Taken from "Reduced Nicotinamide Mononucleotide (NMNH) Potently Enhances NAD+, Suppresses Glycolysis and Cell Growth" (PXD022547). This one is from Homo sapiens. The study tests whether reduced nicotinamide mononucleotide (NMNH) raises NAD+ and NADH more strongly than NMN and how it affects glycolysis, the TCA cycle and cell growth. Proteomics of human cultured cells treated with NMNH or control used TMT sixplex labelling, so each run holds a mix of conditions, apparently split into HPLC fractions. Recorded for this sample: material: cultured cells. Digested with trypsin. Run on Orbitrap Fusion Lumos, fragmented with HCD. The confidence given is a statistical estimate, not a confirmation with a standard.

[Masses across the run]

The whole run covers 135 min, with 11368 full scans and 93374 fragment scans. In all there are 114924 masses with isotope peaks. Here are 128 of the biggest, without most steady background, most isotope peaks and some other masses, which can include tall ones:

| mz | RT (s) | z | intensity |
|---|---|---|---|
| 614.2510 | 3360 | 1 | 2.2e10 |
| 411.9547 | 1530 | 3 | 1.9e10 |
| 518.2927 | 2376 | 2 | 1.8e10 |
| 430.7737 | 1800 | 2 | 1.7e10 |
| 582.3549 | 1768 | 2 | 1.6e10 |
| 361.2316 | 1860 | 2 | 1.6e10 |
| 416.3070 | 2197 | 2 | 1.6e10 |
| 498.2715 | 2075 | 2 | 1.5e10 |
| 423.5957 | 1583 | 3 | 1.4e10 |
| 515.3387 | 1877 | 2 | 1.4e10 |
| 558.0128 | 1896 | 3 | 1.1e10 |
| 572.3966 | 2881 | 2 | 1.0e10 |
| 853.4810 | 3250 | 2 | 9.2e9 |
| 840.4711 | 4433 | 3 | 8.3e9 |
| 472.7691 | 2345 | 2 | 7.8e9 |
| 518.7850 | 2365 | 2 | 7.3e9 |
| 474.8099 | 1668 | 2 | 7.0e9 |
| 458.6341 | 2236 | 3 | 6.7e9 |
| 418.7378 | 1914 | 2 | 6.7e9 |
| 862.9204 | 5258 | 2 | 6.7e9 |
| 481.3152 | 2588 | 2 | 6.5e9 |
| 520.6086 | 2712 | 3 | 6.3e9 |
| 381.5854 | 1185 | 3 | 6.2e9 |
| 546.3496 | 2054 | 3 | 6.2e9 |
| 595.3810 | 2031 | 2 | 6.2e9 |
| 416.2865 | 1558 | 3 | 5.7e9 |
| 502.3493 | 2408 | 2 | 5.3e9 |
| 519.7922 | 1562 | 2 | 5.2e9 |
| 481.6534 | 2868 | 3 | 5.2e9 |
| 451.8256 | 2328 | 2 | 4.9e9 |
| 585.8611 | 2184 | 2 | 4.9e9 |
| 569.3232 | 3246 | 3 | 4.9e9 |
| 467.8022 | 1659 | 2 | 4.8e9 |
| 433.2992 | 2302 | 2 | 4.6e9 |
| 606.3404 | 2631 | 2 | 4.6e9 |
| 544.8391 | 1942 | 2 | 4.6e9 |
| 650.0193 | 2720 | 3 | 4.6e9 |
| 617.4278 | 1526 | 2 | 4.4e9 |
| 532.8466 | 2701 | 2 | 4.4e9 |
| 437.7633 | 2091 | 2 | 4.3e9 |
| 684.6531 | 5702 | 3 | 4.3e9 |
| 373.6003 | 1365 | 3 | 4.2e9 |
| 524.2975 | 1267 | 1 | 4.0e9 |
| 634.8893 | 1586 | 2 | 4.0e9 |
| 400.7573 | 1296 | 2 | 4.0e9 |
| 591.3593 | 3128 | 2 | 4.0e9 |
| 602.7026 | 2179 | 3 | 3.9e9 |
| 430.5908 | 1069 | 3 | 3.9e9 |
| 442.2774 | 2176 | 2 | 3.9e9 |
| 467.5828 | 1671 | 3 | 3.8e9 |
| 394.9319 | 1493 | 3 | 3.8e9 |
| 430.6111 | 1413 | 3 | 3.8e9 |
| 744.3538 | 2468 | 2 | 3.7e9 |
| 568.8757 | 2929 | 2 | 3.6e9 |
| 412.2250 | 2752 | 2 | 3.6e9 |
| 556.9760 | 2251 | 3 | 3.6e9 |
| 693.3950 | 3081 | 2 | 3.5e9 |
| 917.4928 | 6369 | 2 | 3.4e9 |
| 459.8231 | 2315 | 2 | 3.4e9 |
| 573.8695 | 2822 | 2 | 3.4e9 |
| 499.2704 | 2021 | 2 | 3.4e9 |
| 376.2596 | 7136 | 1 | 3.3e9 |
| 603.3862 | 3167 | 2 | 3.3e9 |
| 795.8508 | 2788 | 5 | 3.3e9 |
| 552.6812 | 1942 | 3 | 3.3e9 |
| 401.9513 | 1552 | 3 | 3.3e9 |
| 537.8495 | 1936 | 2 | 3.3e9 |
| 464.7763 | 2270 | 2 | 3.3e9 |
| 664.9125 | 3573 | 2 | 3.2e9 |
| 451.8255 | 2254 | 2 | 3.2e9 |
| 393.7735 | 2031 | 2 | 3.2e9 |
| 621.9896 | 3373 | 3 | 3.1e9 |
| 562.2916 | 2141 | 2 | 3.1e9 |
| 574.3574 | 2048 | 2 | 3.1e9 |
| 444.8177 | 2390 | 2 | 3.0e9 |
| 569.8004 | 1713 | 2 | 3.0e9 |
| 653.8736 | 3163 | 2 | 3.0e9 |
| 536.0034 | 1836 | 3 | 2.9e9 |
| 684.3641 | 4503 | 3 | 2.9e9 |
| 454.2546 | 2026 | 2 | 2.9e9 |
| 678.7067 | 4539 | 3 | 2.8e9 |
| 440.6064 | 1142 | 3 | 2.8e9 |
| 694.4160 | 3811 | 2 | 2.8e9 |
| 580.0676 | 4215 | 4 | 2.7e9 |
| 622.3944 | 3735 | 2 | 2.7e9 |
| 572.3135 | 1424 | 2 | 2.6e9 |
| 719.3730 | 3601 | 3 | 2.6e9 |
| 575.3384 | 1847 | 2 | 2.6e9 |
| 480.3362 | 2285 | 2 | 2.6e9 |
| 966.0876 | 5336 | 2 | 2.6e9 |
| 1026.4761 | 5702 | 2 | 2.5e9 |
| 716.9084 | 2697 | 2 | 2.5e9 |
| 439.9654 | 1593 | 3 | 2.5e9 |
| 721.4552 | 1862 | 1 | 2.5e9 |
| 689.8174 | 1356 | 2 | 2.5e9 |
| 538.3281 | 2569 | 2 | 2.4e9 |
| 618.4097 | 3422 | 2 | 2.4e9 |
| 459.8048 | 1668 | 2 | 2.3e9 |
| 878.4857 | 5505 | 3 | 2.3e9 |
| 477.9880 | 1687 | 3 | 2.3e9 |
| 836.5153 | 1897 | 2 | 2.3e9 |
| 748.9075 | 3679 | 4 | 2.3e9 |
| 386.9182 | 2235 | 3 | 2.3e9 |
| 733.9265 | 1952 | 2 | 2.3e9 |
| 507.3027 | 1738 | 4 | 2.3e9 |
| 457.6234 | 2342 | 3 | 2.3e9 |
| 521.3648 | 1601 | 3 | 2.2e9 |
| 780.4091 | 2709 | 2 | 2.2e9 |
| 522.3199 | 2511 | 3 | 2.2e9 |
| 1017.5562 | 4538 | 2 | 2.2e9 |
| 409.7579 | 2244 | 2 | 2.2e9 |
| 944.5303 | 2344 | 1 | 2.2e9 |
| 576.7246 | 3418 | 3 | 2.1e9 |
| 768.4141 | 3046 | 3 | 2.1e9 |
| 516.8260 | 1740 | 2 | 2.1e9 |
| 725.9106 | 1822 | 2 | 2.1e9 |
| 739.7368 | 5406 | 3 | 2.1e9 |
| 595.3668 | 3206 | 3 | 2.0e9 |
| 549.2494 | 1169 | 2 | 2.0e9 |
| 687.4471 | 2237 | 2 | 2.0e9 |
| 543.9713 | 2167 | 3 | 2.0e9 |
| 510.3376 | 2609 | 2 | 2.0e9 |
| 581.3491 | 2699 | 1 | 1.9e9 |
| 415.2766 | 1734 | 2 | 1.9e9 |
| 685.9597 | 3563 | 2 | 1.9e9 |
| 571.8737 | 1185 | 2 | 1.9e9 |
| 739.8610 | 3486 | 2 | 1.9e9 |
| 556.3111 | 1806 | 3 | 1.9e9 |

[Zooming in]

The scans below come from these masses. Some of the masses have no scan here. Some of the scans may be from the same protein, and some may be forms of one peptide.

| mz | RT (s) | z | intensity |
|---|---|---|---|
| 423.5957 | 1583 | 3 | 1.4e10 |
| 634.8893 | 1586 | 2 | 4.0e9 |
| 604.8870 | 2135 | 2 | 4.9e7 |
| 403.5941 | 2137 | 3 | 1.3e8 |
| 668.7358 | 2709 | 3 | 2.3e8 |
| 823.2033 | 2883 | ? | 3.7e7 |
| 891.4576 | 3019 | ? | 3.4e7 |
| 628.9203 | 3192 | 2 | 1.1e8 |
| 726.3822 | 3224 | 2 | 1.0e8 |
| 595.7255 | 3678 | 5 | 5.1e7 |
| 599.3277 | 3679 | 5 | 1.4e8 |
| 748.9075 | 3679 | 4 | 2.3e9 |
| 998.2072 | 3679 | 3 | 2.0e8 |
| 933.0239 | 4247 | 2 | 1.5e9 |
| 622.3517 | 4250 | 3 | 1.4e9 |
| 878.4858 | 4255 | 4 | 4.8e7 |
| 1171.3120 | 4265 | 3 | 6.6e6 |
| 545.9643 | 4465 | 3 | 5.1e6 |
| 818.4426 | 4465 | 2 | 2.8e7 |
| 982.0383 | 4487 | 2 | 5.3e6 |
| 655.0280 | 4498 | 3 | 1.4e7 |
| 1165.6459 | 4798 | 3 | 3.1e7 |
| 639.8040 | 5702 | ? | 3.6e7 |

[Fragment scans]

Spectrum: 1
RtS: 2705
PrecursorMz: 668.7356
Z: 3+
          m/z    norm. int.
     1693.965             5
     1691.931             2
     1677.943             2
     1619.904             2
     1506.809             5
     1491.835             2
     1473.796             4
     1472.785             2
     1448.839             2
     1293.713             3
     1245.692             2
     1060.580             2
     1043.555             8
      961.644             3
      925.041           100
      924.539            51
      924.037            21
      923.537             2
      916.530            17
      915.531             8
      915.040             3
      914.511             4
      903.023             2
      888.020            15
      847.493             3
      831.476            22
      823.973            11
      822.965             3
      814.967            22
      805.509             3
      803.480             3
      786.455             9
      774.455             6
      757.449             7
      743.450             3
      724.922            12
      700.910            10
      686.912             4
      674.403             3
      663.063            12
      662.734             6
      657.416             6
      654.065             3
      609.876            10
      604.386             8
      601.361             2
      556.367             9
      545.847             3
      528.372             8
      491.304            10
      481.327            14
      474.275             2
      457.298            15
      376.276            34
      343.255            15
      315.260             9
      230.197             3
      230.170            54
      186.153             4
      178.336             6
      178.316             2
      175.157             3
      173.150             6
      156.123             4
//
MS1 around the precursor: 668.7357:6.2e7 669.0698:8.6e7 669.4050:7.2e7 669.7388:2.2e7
Call: [TMT6plex]-LNVTEQEK[TMT6plex]IDK[TMT6plex], 99%
Source protein: Alpha-enolase (ENO1, P06733)
Assignments: 376.276 y1, 491.304 y2, 604.386 y3, 961.644 y4, 481.327 y4++, 545.847 y5++, 609.876 y6++, 674.403 y7++, 1448.839 y8, 724.922 y8++, 774.455 y9++, 831.476 y10++, 343.255 b1, 457.298 b2, 556.367 b3, 657.416 b4, 786.455 b5, 914.511 b6, 1043.555 b7, 700.910 b8++, 757.449 b9++, 814.967 b10++, 474.275 y2-NH3, 601.361 y6-NH3++, 822.965 y10-NH3++, 315.260 a1, 528.372 a3, 662.734 prec-H2O+++, 663.063 prec-NH3+++, 230.170 tag ion

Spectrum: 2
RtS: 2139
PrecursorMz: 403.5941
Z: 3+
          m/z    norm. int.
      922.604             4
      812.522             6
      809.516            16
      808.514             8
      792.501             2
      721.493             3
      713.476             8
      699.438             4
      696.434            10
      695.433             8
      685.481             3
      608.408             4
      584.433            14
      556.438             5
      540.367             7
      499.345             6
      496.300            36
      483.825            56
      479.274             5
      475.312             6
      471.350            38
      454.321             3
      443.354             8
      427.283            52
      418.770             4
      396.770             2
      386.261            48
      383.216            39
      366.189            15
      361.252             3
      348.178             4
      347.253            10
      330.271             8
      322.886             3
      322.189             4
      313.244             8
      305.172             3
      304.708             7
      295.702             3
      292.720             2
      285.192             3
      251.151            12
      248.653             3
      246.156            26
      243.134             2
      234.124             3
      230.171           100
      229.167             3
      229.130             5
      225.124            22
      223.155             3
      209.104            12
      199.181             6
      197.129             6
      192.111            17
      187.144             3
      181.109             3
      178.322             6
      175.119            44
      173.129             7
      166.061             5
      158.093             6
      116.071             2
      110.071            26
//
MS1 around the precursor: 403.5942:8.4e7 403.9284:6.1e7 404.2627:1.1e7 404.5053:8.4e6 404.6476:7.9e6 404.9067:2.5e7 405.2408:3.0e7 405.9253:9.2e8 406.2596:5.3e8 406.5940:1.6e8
Call: [Acetyl]-SILK[TMT6plex]IHAR, 99%
Source protein: Alpha-enolase (ENO1, P06733)
Assignments: 175.119 y1, 246.156 y2, 383.216 y3, 192.111 y3++, 496.300 y4, 248.653 y4++, 427.283 y5++, 285.192 y5+++, 483.825 y6++, 322.886 y6+++, 540.367 y7++, 243.134 b2, 713.476 b4, 158.093 y1-NH3, 229.130 y2-NH3, 366.189 y3-NH3, 479.274 y4-NH3, 418.770 y5-NH3++, 475.312 y6-NH3++, 225.124 b2-H2O, 685.481 a4, 181.109 int(HA-CO), 209.104 int(HA), 223.155 int(IH-CO), 251.151 int(IH), 322.189 int(IHA), 443.354 int(LK[TMT6plex]-CO), 471.350 int(LK[TMT6plex]), 584.433 int(ILK[TMT6plex]), 608.408 int(K[TMT6plex]IH), 721.493 int(LK[TMT6plex]IH), 110.071 H immonium, 230.171 tag ion

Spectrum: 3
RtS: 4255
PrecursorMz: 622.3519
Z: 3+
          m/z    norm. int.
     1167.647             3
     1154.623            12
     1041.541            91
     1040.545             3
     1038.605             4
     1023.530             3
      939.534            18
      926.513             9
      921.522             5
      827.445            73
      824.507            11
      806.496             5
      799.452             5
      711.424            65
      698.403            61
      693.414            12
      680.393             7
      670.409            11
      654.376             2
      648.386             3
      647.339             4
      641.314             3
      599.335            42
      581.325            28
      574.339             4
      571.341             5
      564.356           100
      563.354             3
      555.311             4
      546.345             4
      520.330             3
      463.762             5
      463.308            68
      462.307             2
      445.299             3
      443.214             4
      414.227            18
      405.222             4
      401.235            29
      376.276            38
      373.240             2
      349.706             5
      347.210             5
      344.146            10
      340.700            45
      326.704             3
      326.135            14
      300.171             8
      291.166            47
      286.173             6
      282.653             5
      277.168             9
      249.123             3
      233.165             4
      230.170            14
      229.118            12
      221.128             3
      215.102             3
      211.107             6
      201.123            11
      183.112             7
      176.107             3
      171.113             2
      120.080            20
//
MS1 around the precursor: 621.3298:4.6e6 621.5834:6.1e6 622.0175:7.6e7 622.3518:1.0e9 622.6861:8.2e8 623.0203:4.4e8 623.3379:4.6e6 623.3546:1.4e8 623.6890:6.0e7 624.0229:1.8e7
Call: [TMT6plex]-GNPTVEVDLFTSK[TMT6plex], 99%
Source protein: Alpha-enolase (ENO1, P06733)
Assignments: 376.276 y1, 463.308 y2, 564.356 y3, 711.424 y4, 824.507 y5, 939.534 y6, 1038.605 y7, 1167.647 y8, 401.235 b2, 599.335 b4, 698.403 b5, 827.445 b6, 926.513 b7, 1041.541 b8, 1154.623 b9, 445.299 y2-H2O, 546.345 y3-H2O, 693.414 y4-H2O, 347.210 y4-H2O++, 806.496 y5-H2O, 921.522 y6-H2O, 581.325 b4-H2O, 680.393 b5-H2O, 1023.530 b8-H2O, 373.240 a2, 571.341 a4, 670.409 a5, 799.452 a6, 183.112 int(TV-H2O), 201.123 int(TV), 211.107 int(VE-H2O), 215.102 int(VD), 221.128 int(FT-CO), 229.118 int(VE), 249.123 int(FT), 326.135 int(EVD-H2O), 344.146 int(EVD), 443.214 int(VEVD), 641.314 int(PTVEVD), 120.080 F immonium, 230.170 tag ion

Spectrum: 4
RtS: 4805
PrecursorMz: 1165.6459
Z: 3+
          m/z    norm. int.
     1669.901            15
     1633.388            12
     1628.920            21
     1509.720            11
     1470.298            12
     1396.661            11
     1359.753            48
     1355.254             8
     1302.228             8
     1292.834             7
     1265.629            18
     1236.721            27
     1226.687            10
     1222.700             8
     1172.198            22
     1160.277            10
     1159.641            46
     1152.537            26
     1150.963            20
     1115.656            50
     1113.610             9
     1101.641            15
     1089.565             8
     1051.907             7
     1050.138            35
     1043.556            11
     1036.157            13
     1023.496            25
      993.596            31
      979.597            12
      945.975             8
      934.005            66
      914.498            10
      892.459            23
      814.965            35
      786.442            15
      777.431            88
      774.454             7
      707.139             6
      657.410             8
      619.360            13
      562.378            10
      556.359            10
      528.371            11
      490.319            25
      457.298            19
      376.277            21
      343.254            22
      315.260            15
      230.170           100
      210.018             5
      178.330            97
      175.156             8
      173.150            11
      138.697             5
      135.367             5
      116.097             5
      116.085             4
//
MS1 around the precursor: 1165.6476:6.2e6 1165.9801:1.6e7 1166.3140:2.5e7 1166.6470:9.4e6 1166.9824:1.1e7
Against scan 1, this peptide measures about 1490.73 Da heavier. Recurring here: that scan's b1, b2, b3, b4, b7, b10++ and y1. Shifted by that mass, divided by the ion's charge: scan 1's y4++ to 1226.687 (y15++ here), y6++ to 1355.254 (y17++ here), y8++ to 1470.298 (y19++ here).
Call: [TMT6plex]-LNVTEQEK[TMT6plex]IDK[TMT6plex]LMIEMDGTENK[TMT6plex], 99%
Source protein: Alpha-enolase (ENO1, P06733)
Assignments: 376.277 y1, 490.319 y2, 619.360 y3, 777.431 y5, 892.459 y6, 1023.496 y7, 1152.537 y8, 1265.629 y9, 1396.661 y10, 934.005 y12++, 1226.687 y15++, 1355.254 y17++, 1470.298 y19++, 343.254 b1, 457.298 b2, 556.359 b3, 657.410 b4, 1043.556 b7, 1628.920 b10, 814.965 b10++, 993.596 b11++, 1050.138 b12++, 1115.656 b13++, 1172.198 b14++, 1236.721 b15++, 1302.228 b16++, 1359.753 b17++, 315.260 a1, 528.371 a3, 1159.641 prec-H2O+++, 230.170 tag ion

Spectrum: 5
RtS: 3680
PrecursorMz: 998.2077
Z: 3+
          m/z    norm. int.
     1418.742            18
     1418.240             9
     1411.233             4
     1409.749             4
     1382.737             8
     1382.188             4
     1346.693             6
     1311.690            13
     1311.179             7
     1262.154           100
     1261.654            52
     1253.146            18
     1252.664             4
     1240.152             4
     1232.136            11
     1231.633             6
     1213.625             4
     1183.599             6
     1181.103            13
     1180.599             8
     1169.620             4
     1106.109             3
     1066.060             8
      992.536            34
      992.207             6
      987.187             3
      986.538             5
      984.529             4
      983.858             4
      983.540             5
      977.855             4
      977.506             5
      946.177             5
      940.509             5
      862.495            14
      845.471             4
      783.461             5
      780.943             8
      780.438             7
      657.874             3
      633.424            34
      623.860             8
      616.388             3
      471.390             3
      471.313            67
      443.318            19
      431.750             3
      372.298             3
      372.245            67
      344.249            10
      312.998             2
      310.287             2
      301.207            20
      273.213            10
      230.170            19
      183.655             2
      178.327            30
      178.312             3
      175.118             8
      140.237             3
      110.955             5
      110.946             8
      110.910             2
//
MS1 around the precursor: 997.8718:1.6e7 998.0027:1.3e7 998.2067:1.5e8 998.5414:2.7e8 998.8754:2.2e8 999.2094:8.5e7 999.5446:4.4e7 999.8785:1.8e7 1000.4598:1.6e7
Call: [TMT6plex]-AAVPSGASTGIYEALELRDNDK[TMT6plex]TR, 90%
Source protein: Alpha-enolase (ENO1, P06733)
Assignments: 175.118 y1, 633.424 y3, 862.495 y5, 431.750 y5++, 623.860 y8++, 780.438 y11++, 1169.620 y19++, 1261.654 y21++, 1311.179 y22++, 1346.693 y23++, 301.207 b1, 372.245 b2, 471.313 b3, 783.461 b7, 1066.060 b19++, 1180.599 b21++, 1409.749 b23++, 845.471 y5-NH3, 1252.664 y21-H2O++, 1253.146 y21-NH3++, 273.213 a1, 344.249 a2, 443.318 a3, 992.207 prec-H2O+++, 992.536 prec-NH3+++, 230.170 tag ion, 780.943 y11++ isotope, 1181.103 b21++ isotope, 1262.154 y21++ isotope, 1311.690 y22++ isotope

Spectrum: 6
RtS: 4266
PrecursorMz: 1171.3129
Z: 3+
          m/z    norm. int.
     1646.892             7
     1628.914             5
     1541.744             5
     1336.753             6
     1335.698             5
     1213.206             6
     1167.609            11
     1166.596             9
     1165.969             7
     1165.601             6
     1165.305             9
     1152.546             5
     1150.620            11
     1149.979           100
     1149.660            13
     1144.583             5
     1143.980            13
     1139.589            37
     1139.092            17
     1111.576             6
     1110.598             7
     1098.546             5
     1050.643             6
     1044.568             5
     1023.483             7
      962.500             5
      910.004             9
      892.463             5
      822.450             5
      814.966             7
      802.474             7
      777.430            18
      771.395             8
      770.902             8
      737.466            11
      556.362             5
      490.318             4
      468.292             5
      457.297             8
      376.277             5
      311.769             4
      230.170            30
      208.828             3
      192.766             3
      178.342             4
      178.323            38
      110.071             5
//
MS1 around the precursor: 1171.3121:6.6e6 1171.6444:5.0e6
Call: [TMT6plex]-LNVTEQEK[TMT6plex]IDK[TMT6plex]LM[Oxidation]IEMDGTENK[TMT6plex] with an M+1 precursor, 90%
Source protein: Alpha-enolase (ENO1, P06733)
Assignments: 376.277 y1, 490.318 y2, 777.430 y5, 892.463 y6, 1023.483 y7, 1152.546 y8, 457.297 b2, 556.362 b3, 1628.914 b10, 814.966 b10++, 1165.305 prec-NH3+++, 230.170 tag ion

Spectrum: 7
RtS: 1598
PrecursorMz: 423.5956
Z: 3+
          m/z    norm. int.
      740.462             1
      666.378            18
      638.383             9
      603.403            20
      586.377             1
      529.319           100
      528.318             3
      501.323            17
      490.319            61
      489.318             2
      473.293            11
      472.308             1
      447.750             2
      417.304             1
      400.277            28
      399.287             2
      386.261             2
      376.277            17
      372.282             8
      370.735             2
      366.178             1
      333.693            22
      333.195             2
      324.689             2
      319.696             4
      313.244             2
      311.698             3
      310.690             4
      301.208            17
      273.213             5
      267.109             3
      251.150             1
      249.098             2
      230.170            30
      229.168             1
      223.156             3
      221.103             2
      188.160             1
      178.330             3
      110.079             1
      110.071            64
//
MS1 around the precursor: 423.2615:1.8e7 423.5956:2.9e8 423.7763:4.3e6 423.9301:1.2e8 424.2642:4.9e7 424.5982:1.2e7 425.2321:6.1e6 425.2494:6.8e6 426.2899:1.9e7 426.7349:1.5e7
Call: [TMT6plex]-AVEHINK[TMT6plex], 99%
Source protein: Alpha-enolase (ENO1, P06733)
Assignments: 376.277 y1, 490.319 y2, 603.403 y3, 740.462 y4, 370.735 y4++, 301.208 b1, 400.277 b2, 529.319 b3, 666.378 b4, 333.693 b4++, 472.308 y2-H2O, 473.293 y2-NH3, 586.377 y3-NH3, 324.689 b4-H2O++, 273.213 a1, 372.282 a2, 501.323 a3, 638.383 a4, 223.156 int(HI-CO), 249.098 int(EH-H2O), 251.150 int(HI), 267.109 int(EH), 366.178 int(VEH), 110.071 H immonium, 230.170 tag ion

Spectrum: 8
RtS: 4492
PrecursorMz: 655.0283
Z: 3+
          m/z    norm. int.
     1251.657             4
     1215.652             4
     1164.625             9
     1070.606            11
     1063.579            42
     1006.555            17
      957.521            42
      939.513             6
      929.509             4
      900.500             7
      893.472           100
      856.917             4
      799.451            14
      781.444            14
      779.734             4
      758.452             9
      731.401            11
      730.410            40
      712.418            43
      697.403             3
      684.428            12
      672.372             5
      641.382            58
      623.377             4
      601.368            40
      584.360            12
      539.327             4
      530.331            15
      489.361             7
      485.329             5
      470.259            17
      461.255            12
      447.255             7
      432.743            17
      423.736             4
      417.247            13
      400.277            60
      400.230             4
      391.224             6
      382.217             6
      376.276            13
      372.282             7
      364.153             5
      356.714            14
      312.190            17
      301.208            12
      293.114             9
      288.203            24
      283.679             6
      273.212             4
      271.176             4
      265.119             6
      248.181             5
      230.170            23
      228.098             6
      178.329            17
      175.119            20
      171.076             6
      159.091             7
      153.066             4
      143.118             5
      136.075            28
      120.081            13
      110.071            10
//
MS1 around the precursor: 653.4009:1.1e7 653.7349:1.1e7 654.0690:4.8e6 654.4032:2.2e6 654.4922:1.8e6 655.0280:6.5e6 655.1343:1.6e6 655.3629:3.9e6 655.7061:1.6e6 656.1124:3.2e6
Call: [TMT6plex]-AVPSGASTGIYEALELR, 99%
Source protein: Alpha-enolase (ENO1, P06733) (or a close relative)
Assignments: 175.119 y1, 288.203 y2, 417.247 y3, 530.331 y4, 601.368 y5, 730.410 y6, 893.472 y7, 1006.555 y8, 1063.579 y9, 1164.625 y10, 1251.657 y11, 301.208 b1, 400.277 b2, 584.360 b4, 641.382 b5, 712.418 b6, 799.451 b7, 900.500 b8, 957.521 b9, 1070.606 b10, 271.176 y2-NH3, 623.377 b5-H2O, 781.444 b7-H2O, 939.513 b9-H2O, 1215.652 b11-H2O, 273.212 a1, 372.282 a2, 684.428 a6, 265.119 int(YE-CO), 293.114 int(YE), 364.153 int(YEA), 136.075 Y immonium, 230.170 tag ion

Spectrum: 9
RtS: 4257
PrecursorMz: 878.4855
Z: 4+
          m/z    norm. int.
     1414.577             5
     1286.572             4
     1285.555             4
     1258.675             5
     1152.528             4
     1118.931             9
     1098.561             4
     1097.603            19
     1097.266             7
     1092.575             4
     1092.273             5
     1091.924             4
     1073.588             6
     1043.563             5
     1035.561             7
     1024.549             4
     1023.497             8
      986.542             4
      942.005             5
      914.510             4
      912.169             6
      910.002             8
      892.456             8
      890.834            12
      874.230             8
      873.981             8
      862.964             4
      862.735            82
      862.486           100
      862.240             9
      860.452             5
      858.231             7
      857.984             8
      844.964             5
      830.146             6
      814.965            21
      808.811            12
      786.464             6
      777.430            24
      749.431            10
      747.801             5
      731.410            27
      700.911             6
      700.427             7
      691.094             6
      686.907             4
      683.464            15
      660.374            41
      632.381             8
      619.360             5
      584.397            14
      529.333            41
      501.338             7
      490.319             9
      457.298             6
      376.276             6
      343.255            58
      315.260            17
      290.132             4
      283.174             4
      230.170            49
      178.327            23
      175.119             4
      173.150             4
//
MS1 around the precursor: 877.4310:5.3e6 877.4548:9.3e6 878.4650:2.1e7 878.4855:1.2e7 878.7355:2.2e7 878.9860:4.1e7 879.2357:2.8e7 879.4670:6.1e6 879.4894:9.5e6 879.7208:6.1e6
Against scan 4, this peptide measures about 16.00 Da heavier. Recurring here: that scan's b10++, y1, y2, y3, y5, y6, y7 and y8. Moved by the same mass, divided by the ion's charge: scan 4's y12++ to 942.005.
Call: [TMT6plex]-LNVTEQEK[TMT6plex]IDK[TMT6plex]LM[Oxidation]IEMDGTENK[TMT6plex], 98%
Source protein: Alpha-enolase (ENO1, P06733)
Assignments: 376.276 y1, 490.319 y2, 619.360 y3, 777.430 y5, 892.456 y6, 1023.497 y7, 1152.528 y8, 942.005 y12++, 343.255 b1, 457.298 b2, 786.464 b5, 914.510 b6, 1043.563 b7, 700.911 b8++, 814.965 b10++, 700.427 b12+++, 749.431 b13+++, 830.146 b15+++, 912.169 b17+++, 910.002 y12-CH4SO++, 315.260 a1, 862.486 prec-CH4SO++++, 873.981 prec-H2O++++, 874.230 prec-NH3++++, 230.170 tag ion, 862.735 prec-CH4SO++++ isotope

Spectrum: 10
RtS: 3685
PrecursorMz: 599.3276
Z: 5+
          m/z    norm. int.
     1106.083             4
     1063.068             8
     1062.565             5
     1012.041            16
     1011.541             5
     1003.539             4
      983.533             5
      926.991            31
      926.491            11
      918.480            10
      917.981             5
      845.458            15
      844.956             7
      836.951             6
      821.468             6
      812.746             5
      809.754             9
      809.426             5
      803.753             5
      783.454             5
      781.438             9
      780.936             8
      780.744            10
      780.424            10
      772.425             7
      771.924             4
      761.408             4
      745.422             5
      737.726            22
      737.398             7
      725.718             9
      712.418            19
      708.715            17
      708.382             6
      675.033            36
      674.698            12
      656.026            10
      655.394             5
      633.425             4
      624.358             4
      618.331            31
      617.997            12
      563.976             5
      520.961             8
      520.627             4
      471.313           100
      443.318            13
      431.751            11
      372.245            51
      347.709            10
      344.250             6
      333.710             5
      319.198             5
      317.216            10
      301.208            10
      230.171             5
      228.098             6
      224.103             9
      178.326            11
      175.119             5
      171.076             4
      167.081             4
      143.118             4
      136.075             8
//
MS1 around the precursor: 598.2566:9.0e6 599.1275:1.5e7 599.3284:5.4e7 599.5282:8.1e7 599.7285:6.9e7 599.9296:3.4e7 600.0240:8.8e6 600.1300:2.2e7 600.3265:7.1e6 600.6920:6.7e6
The same neutral mass as scan 5, in a different charge state and at about the same time. Shared peaks include that scan's b1, b2, b3, b7, y1, y3 and y5++.
Call: [TMT6plex]-AAVPSGASTGIYEALELRDNDK[TMT6plex]TR, 99%
Source protein: Alpha-enolase (ENO1, P06733)
Assignments: 175.119 y1, 633.425 y3, 317.216 y3++, 431.751 y5++, 520.627 y11+++, 844.956 y12++, 926.491 y13++, 617.997 y13+++, 1011.541 y15++, 674.698 y15+++, 708.382 y16+++, 737.398 y17+++, 301.208 b1, 372.245 b2, 471.313 b3, 655.394 b5, 712.418 b6, 783.454 b7, 845.458 y5-NH3, 771.924 y11-NH3++, 917.981 y13-NH3++, 344.250 a2, 443.318 a3, 136.075 Y immonium, 230.171 tag ion, 520.961 y11+++ isotope, 772.425 y11-NH3++ isotope, 918.480 y13-NH3++ isotope

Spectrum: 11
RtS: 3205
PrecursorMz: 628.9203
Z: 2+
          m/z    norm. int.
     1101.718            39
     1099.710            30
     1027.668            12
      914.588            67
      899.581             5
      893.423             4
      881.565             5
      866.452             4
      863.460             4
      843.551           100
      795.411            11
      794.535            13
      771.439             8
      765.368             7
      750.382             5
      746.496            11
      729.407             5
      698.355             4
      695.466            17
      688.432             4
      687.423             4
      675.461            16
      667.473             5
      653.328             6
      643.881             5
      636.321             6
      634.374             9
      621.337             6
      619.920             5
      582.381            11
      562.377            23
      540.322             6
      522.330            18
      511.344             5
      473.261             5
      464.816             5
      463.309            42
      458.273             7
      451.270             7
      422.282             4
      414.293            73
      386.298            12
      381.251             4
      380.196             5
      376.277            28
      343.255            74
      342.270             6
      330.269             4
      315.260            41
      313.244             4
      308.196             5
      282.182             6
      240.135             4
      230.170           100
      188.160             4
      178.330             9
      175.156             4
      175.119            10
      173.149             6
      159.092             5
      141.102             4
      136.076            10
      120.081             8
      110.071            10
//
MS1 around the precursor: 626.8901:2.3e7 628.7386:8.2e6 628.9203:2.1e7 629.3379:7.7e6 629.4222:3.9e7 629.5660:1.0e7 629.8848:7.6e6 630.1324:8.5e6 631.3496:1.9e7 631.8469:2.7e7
Call: [TMT6plex]-IAPALVSK[TMT6plex], 99%
Source protein: Alpha-enolase (ENO1, P06733)
Assignments: 376.277 y1, 463.309 y2, 562.377 y3, 675.461 y4, 746.496 y5, 843.551 y6, 422.282 y6++, 914.588 y7, 343.255 b1, 414.293 b2, 511.344 b3, 582.381 b4, 695.466 b5, 794.535 b6, 881.565 b7, 315.260 a1, 386.298 a2, 667.473 a5, 619.920 prec-H2O++, 240.135 int(APA), 282.182 int(PAL), 381.251 int(PALV), 230.170 tag ion

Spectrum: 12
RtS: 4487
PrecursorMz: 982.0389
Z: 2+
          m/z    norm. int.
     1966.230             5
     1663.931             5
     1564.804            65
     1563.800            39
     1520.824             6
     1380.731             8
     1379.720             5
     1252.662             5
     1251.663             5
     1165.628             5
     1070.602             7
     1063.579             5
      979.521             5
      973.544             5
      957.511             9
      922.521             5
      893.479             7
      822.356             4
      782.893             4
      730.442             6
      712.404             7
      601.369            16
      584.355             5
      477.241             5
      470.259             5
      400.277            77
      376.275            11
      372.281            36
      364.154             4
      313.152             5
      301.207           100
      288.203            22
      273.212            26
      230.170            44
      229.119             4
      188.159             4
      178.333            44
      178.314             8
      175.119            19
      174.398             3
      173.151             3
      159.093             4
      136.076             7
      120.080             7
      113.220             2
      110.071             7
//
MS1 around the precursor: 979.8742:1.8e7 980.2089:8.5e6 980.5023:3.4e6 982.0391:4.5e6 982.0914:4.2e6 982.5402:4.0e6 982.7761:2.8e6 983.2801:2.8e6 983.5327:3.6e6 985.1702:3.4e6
The same neutral mass as scan 8, in a different charge state and at about the same time. Shared peaks include scan 8's b9, b10, y1, y2, y5, y7, y9 and y11.
Call: [TMT6plex]-AVPSGASTGIYEALELR, 99%
Source protein: Alpha-enolase (ENO1, P06733) (or a close relative)
Assignments: 175.119 y1, 288.203 y2, 601.369 y5, 893.479 y7, 1063.579 y9, 1251.663 y11, 1379.720 y13, 1563.800 y15, 301.207 b1, 400.277 b2, 584.355 b4, 957.511 b9, 1070.602 b10, 712.404 y6-H2O, 273.212 a1, 372.281 a2, 313.152 int(PSGA), 136.076 Y immonium, 230.170 tag ion, 1252.662 y11 isotope, 1380.731 y13 isotope, 1564.804 y15 isotope

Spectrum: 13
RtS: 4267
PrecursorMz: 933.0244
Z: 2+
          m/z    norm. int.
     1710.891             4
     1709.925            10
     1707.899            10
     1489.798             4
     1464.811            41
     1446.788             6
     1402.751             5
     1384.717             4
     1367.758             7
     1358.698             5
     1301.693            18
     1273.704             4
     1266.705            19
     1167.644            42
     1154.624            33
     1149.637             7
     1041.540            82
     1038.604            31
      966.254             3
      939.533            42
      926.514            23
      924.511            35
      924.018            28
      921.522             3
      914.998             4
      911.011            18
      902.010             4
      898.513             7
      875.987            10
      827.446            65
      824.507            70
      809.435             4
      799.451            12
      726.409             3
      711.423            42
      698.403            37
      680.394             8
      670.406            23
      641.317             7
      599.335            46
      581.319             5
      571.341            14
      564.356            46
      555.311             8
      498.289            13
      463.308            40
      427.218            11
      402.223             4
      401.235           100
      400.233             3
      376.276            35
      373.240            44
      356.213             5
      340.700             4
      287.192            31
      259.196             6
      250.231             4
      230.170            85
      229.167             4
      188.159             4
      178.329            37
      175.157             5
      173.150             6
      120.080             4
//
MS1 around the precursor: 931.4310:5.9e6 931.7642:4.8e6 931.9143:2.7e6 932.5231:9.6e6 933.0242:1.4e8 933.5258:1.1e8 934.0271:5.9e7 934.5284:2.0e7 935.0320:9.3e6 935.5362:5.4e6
Same neutral mass as scan 3, in a different charge state and at about the same time. The peaks in common include that scan's y1, y2, y3, y4, y5, y6, y7 and y8.
Call: [TMT6plex]-GNPTVEVDLFTSK[TMT6plex], 99%
Source protein: Alpha-enolase (ENO1, P06733)
Assignments: 376.276 y1, 463.308 y2, 564.356 y3, 711.423 y4, 824.507 y5, 939.533 y6, 1038.604 y7, 1167.644 y8, 1266.705 y9, 1367.758 y10, 1464.811 y11, 287.192 b1, 401.235 b2, 498.289 b3, 599.335 b4, 698.403 b5, 827.446 b6, 926.514 b7, 1041.540 b8, 1154.624 b9, 1301.693 b10, 1402.751 b11, 921.522 y6-H2O, 1149.637 y8-H2O, 581.319 b4-H2O, 680.394 b5-H2O, 809.435 b6-H2O, 259.196 a1, 373.240 a2, 571.341 a4, 670.406 a5, 799.451 a6, 898.513 a7, 1273.704 a10, 924.018 prec-H2O++, 924.511 prec-NH3++, 427.218 int(PTVE), 641.317 int(PTVEVD), 120.080 F immonium, 230.170 tag ion

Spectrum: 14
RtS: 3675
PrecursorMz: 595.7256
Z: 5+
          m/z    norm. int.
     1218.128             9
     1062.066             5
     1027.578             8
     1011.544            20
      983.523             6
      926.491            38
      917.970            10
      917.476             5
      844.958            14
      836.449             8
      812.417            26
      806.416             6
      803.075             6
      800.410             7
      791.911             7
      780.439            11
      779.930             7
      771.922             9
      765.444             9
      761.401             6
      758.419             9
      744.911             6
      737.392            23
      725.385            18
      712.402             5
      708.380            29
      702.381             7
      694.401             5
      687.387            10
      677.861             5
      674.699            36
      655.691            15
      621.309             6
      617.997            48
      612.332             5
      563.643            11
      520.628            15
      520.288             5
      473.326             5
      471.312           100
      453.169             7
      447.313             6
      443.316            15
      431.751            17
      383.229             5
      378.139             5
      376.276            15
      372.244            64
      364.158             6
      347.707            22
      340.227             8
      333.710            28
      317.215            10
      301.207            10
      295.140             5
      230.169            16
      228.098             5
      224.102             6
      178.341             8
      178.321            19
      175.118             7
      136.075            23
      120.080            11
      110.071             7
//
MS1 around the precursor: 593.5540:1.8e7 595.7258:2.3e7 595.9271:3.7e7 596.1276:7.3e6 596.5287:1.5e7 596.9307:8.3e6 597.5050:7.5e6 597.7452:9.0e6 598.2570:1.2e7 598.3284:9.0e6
Compared with scan 5, the neutral mass is about 18.01 Da lighter. The peaks in common include that scan's b1, b2, b3, y1, y5++ and y11++. Moved by the same mass: scan 5's b7 to 765.444.
Call: [TMT6plex]-AAVPS[Dehydrated]GASTGIYEALELRDNDK[TMT6plex]TR, 85%; alternatively another sequence or form, 15%
Source protein: Alpha-enolase (ENO1, P06733)
Assignments: 175.118 y1, 317.215 y3++, 431.751 y5++, 780.439 y11++, 520.628 y11+++, 844.958 y12++, 563.643 y12+++, 926.491 y13++, 617.997 y13+++, 655.691 y14+++, 1011.544 y15++, 674.699 y15+++, 1062.066 y16++, 708.380 y16+++, 737.392 y17+++, 301.207 b1, 372.244 b2, 471.312 b3, 694.401 b6, 765.444 b7, 771.922 y11-NH3++, 836.449 y12-NH3++, 917.970 y13-NH3++, 443.316 a3, 224.102 int(PS[Dehydrated]G), 295.140 int(PS[Dehydrated]GA), 136.075 Y immonium, 230.169 tag ion

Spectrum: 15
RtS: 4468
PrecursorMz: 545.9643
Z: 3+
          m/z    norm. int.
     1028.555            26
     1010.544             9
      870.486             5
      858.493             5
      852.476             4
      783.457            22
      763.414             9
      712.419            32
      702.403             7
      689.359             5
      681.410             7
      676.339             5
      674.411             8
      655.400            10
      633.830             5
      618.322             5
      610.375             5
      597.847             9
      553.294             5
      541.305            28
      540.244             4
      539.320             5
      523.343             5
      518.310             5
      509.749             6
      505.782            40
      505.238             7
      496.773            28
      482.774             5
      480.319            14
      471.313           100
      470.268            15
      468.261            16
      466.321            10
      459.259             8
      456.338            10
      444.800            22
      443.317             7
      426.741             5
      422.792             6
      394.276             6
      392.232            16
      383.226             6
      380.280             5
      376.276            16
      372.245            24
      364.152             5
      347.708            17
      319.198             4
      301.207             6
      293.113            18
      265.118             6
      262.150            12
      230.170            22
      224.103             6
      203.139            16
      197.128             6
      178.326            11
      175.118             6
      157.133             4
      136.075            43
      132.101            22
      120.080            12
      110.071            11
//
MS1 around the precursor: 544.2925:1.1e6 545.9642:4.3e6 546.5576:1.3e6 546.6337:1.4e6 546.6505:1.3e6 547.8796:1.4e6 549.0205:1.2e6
Against scan 5, this peptide measures about 1356.73 Da lighter. Recurring here: scan 5's b1, b2, b3 and b7.
Call: [TMT6plex]-AAVPSGASTGIYEAL, 99%
Source protein: Alpha-enolase (ENO1, P06733) (or a close relative)
Assignments: 132.101 y1, 203.139 y2, 301.207 b1, 372.245 b2, 471.313 b3, 655.400 b5, 712.419 b6, 783.457 b7, 870.486 b8, 1028.555 b10, 852.476 b8-H2O, 1010.544 b10-H2O, 443.317 a3, 364.152 int(YEA), 136.075 Y immonium, 230.170 tag ion

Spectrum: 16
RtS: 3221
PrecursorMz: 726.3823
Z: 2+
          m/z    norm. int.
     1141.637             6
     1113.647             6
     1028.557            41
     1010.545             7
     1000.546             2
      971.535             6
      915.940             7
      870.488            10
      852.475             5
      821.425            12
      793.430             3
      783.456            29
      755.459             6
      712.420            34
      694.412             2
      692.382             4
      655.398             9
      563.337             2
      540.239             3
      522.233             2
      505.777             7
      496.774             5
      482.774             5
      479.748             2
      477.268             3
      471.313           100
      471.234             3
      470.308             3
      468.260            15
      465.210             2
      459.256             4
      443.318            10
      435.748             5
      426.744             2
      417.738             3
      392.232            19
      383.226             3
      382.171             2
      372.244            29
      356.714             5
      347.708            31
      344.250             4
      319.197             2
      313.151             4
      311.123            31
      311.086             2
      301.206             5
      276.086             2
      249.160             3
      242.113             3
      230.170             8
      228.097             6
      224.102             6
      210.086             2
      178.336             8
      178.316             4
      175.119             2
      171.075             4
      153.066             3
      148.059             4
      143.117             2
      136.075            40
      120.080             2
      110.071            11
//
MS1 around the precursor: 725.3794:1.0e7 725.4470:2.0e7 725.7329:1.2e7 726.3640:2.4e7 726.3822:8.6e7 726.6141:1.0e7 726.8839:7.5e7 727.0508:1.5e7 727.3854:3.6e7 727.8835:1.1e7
Relative to scan 15, this peptide measures about 184.12 Da lighter. Recurring here: that scan's b1, b2, b3, b5, b6, b7, b8 and b10.
Call: [TMT6plex]-AAVPSGASTGIYE, 99%
Source protein: Alpha-enolase (ENO1, P06733) (or a close relative)
Assignments: 148.059 y1, 311.123 y2, 301.206 b1, 372.244 b2, 471.313 b3, 655.398 b5, 712.420 b6, 783.456 b7, 870.488 b8, 971.535 b9, 1028.557 b10, 1141.637 b11, 694.412 b6-H2O, 852.475 b8-H2O, 1010.545 b10-H2O, 344.250 a2, 443.318 a3, 755.459 a7, 1113.647 a11, 224.102 int(PSG-H2O), 242.113 int(PSG), 313.151 int(PSGA), 136.075 Y immonium, 230.170 tag ion

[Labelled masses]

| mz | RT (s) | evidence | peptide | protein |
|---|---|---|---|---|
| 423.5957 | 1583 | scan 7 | [TMT6plex]-AVEHINK[TMT6plex] | ENO1 |
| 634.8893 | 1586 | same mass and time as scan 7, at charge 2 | [TMT6plex]-AVEHINK[TMT6plex] | ENO1 |
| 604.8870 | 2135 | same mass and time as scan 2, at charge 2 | [Acetyl]-SILK[TMT6plex]IHAR | ENO1 |
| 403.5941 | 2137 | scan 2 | [Acetyl]-SILK[TMT6plex]IHAR | ENO1 |
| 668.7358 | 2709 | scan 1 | [TMT6plex]-LNVTEQEK[TMT6plex]IDK[TMT6plex] | ENO1 |
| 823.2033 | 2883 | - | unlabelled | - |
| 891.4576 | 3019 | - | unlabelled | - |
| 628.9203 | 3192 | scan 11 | [TMT6plex]-IAPALVSK[TMT6plex] | ENO1 |
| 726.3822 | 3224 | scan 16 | [TMT6plex]-AAVPSGASTGIYE | ENO1 (or a close relative) |
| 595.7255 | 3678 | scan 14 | [TMT6plex]-AAVPS[Dehydrated]GASTGIYEALELRDNDK[TMT6plex]TR | ENO1 |
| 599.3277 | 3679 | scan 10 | [TMT6plex]-AAVPSGASTGIYEALELRDNDK[TMT6plex]TR | ENO1 |
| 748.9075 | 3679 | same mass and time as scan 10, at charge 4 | [TMT6plex]-AAVPSGASTGIYEALELRDNDK[TMT6plex]TR | ENO1 |
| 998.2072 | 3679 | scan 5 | [TMT6plex]-AAVPSGASTGIYEALELRDNDK[TMT6plex]TR | ENO1 |
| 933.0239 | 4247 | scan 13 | [TMT6plex]-GNPTVEVDLFTSK[TMT6plex] | ENO1 |
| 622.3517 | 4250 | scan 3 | [TMT6plex]-GNPTVEVDLFTSK[TMT6plex] | ENO1 |
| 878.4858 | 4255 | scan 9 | [TMT6plex]-LNVTEQEK[TMT6plex]IDK[TMT6plex]LM[Oxidation]IEMDGTENK[TMT6plex] | ENO1 |
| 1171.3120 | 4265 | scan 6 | [TMT6plex]-LNVTEQEK[TMT6plex]IDK[TMT6plex]LM[Oxidation]IEMDGTENK[TMT6plex] with an M+1 precursor | ENO1 |
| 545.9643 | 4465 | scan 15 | [TMT6plex]-AAVPSGASTGIYEAL | ENO1 (or a close relative) |
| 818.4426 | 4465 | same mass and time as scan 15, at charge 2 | [TMT6plex]-AAVPSGASTGIYEAL | ENO1 (or a close relative) |
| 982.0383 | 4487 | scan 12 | [TMT6plex]-AVPSGASTGIYEALELR | ENO1 (or a close relative) |
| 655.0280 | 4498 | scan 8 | [TMT6plex]-AVPSGASTGIYEALELR | ENO1 (or a close relative) |
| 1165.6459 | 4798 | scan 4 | [TMT6plex]-LNVTEQEK[TMT6plex]IDK[TMT6plex]LMIEMDGTENK[TMT6plex] | ENO1 |
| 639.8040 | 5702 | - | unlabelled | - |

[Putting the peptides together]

- Scans 1, 2, 3, 4, 5, 6, 7, 8, 9, 10, 11, 12, 13, 14, 15 and 16: 10 peptides of Alpha-enolase (ENO1, P06733). These scans cover residues 2-9, 16-28, 33-56, 65-71, 73-80 and 82-103 of its 434 residues. 3 of the peptides could also come from a close relative.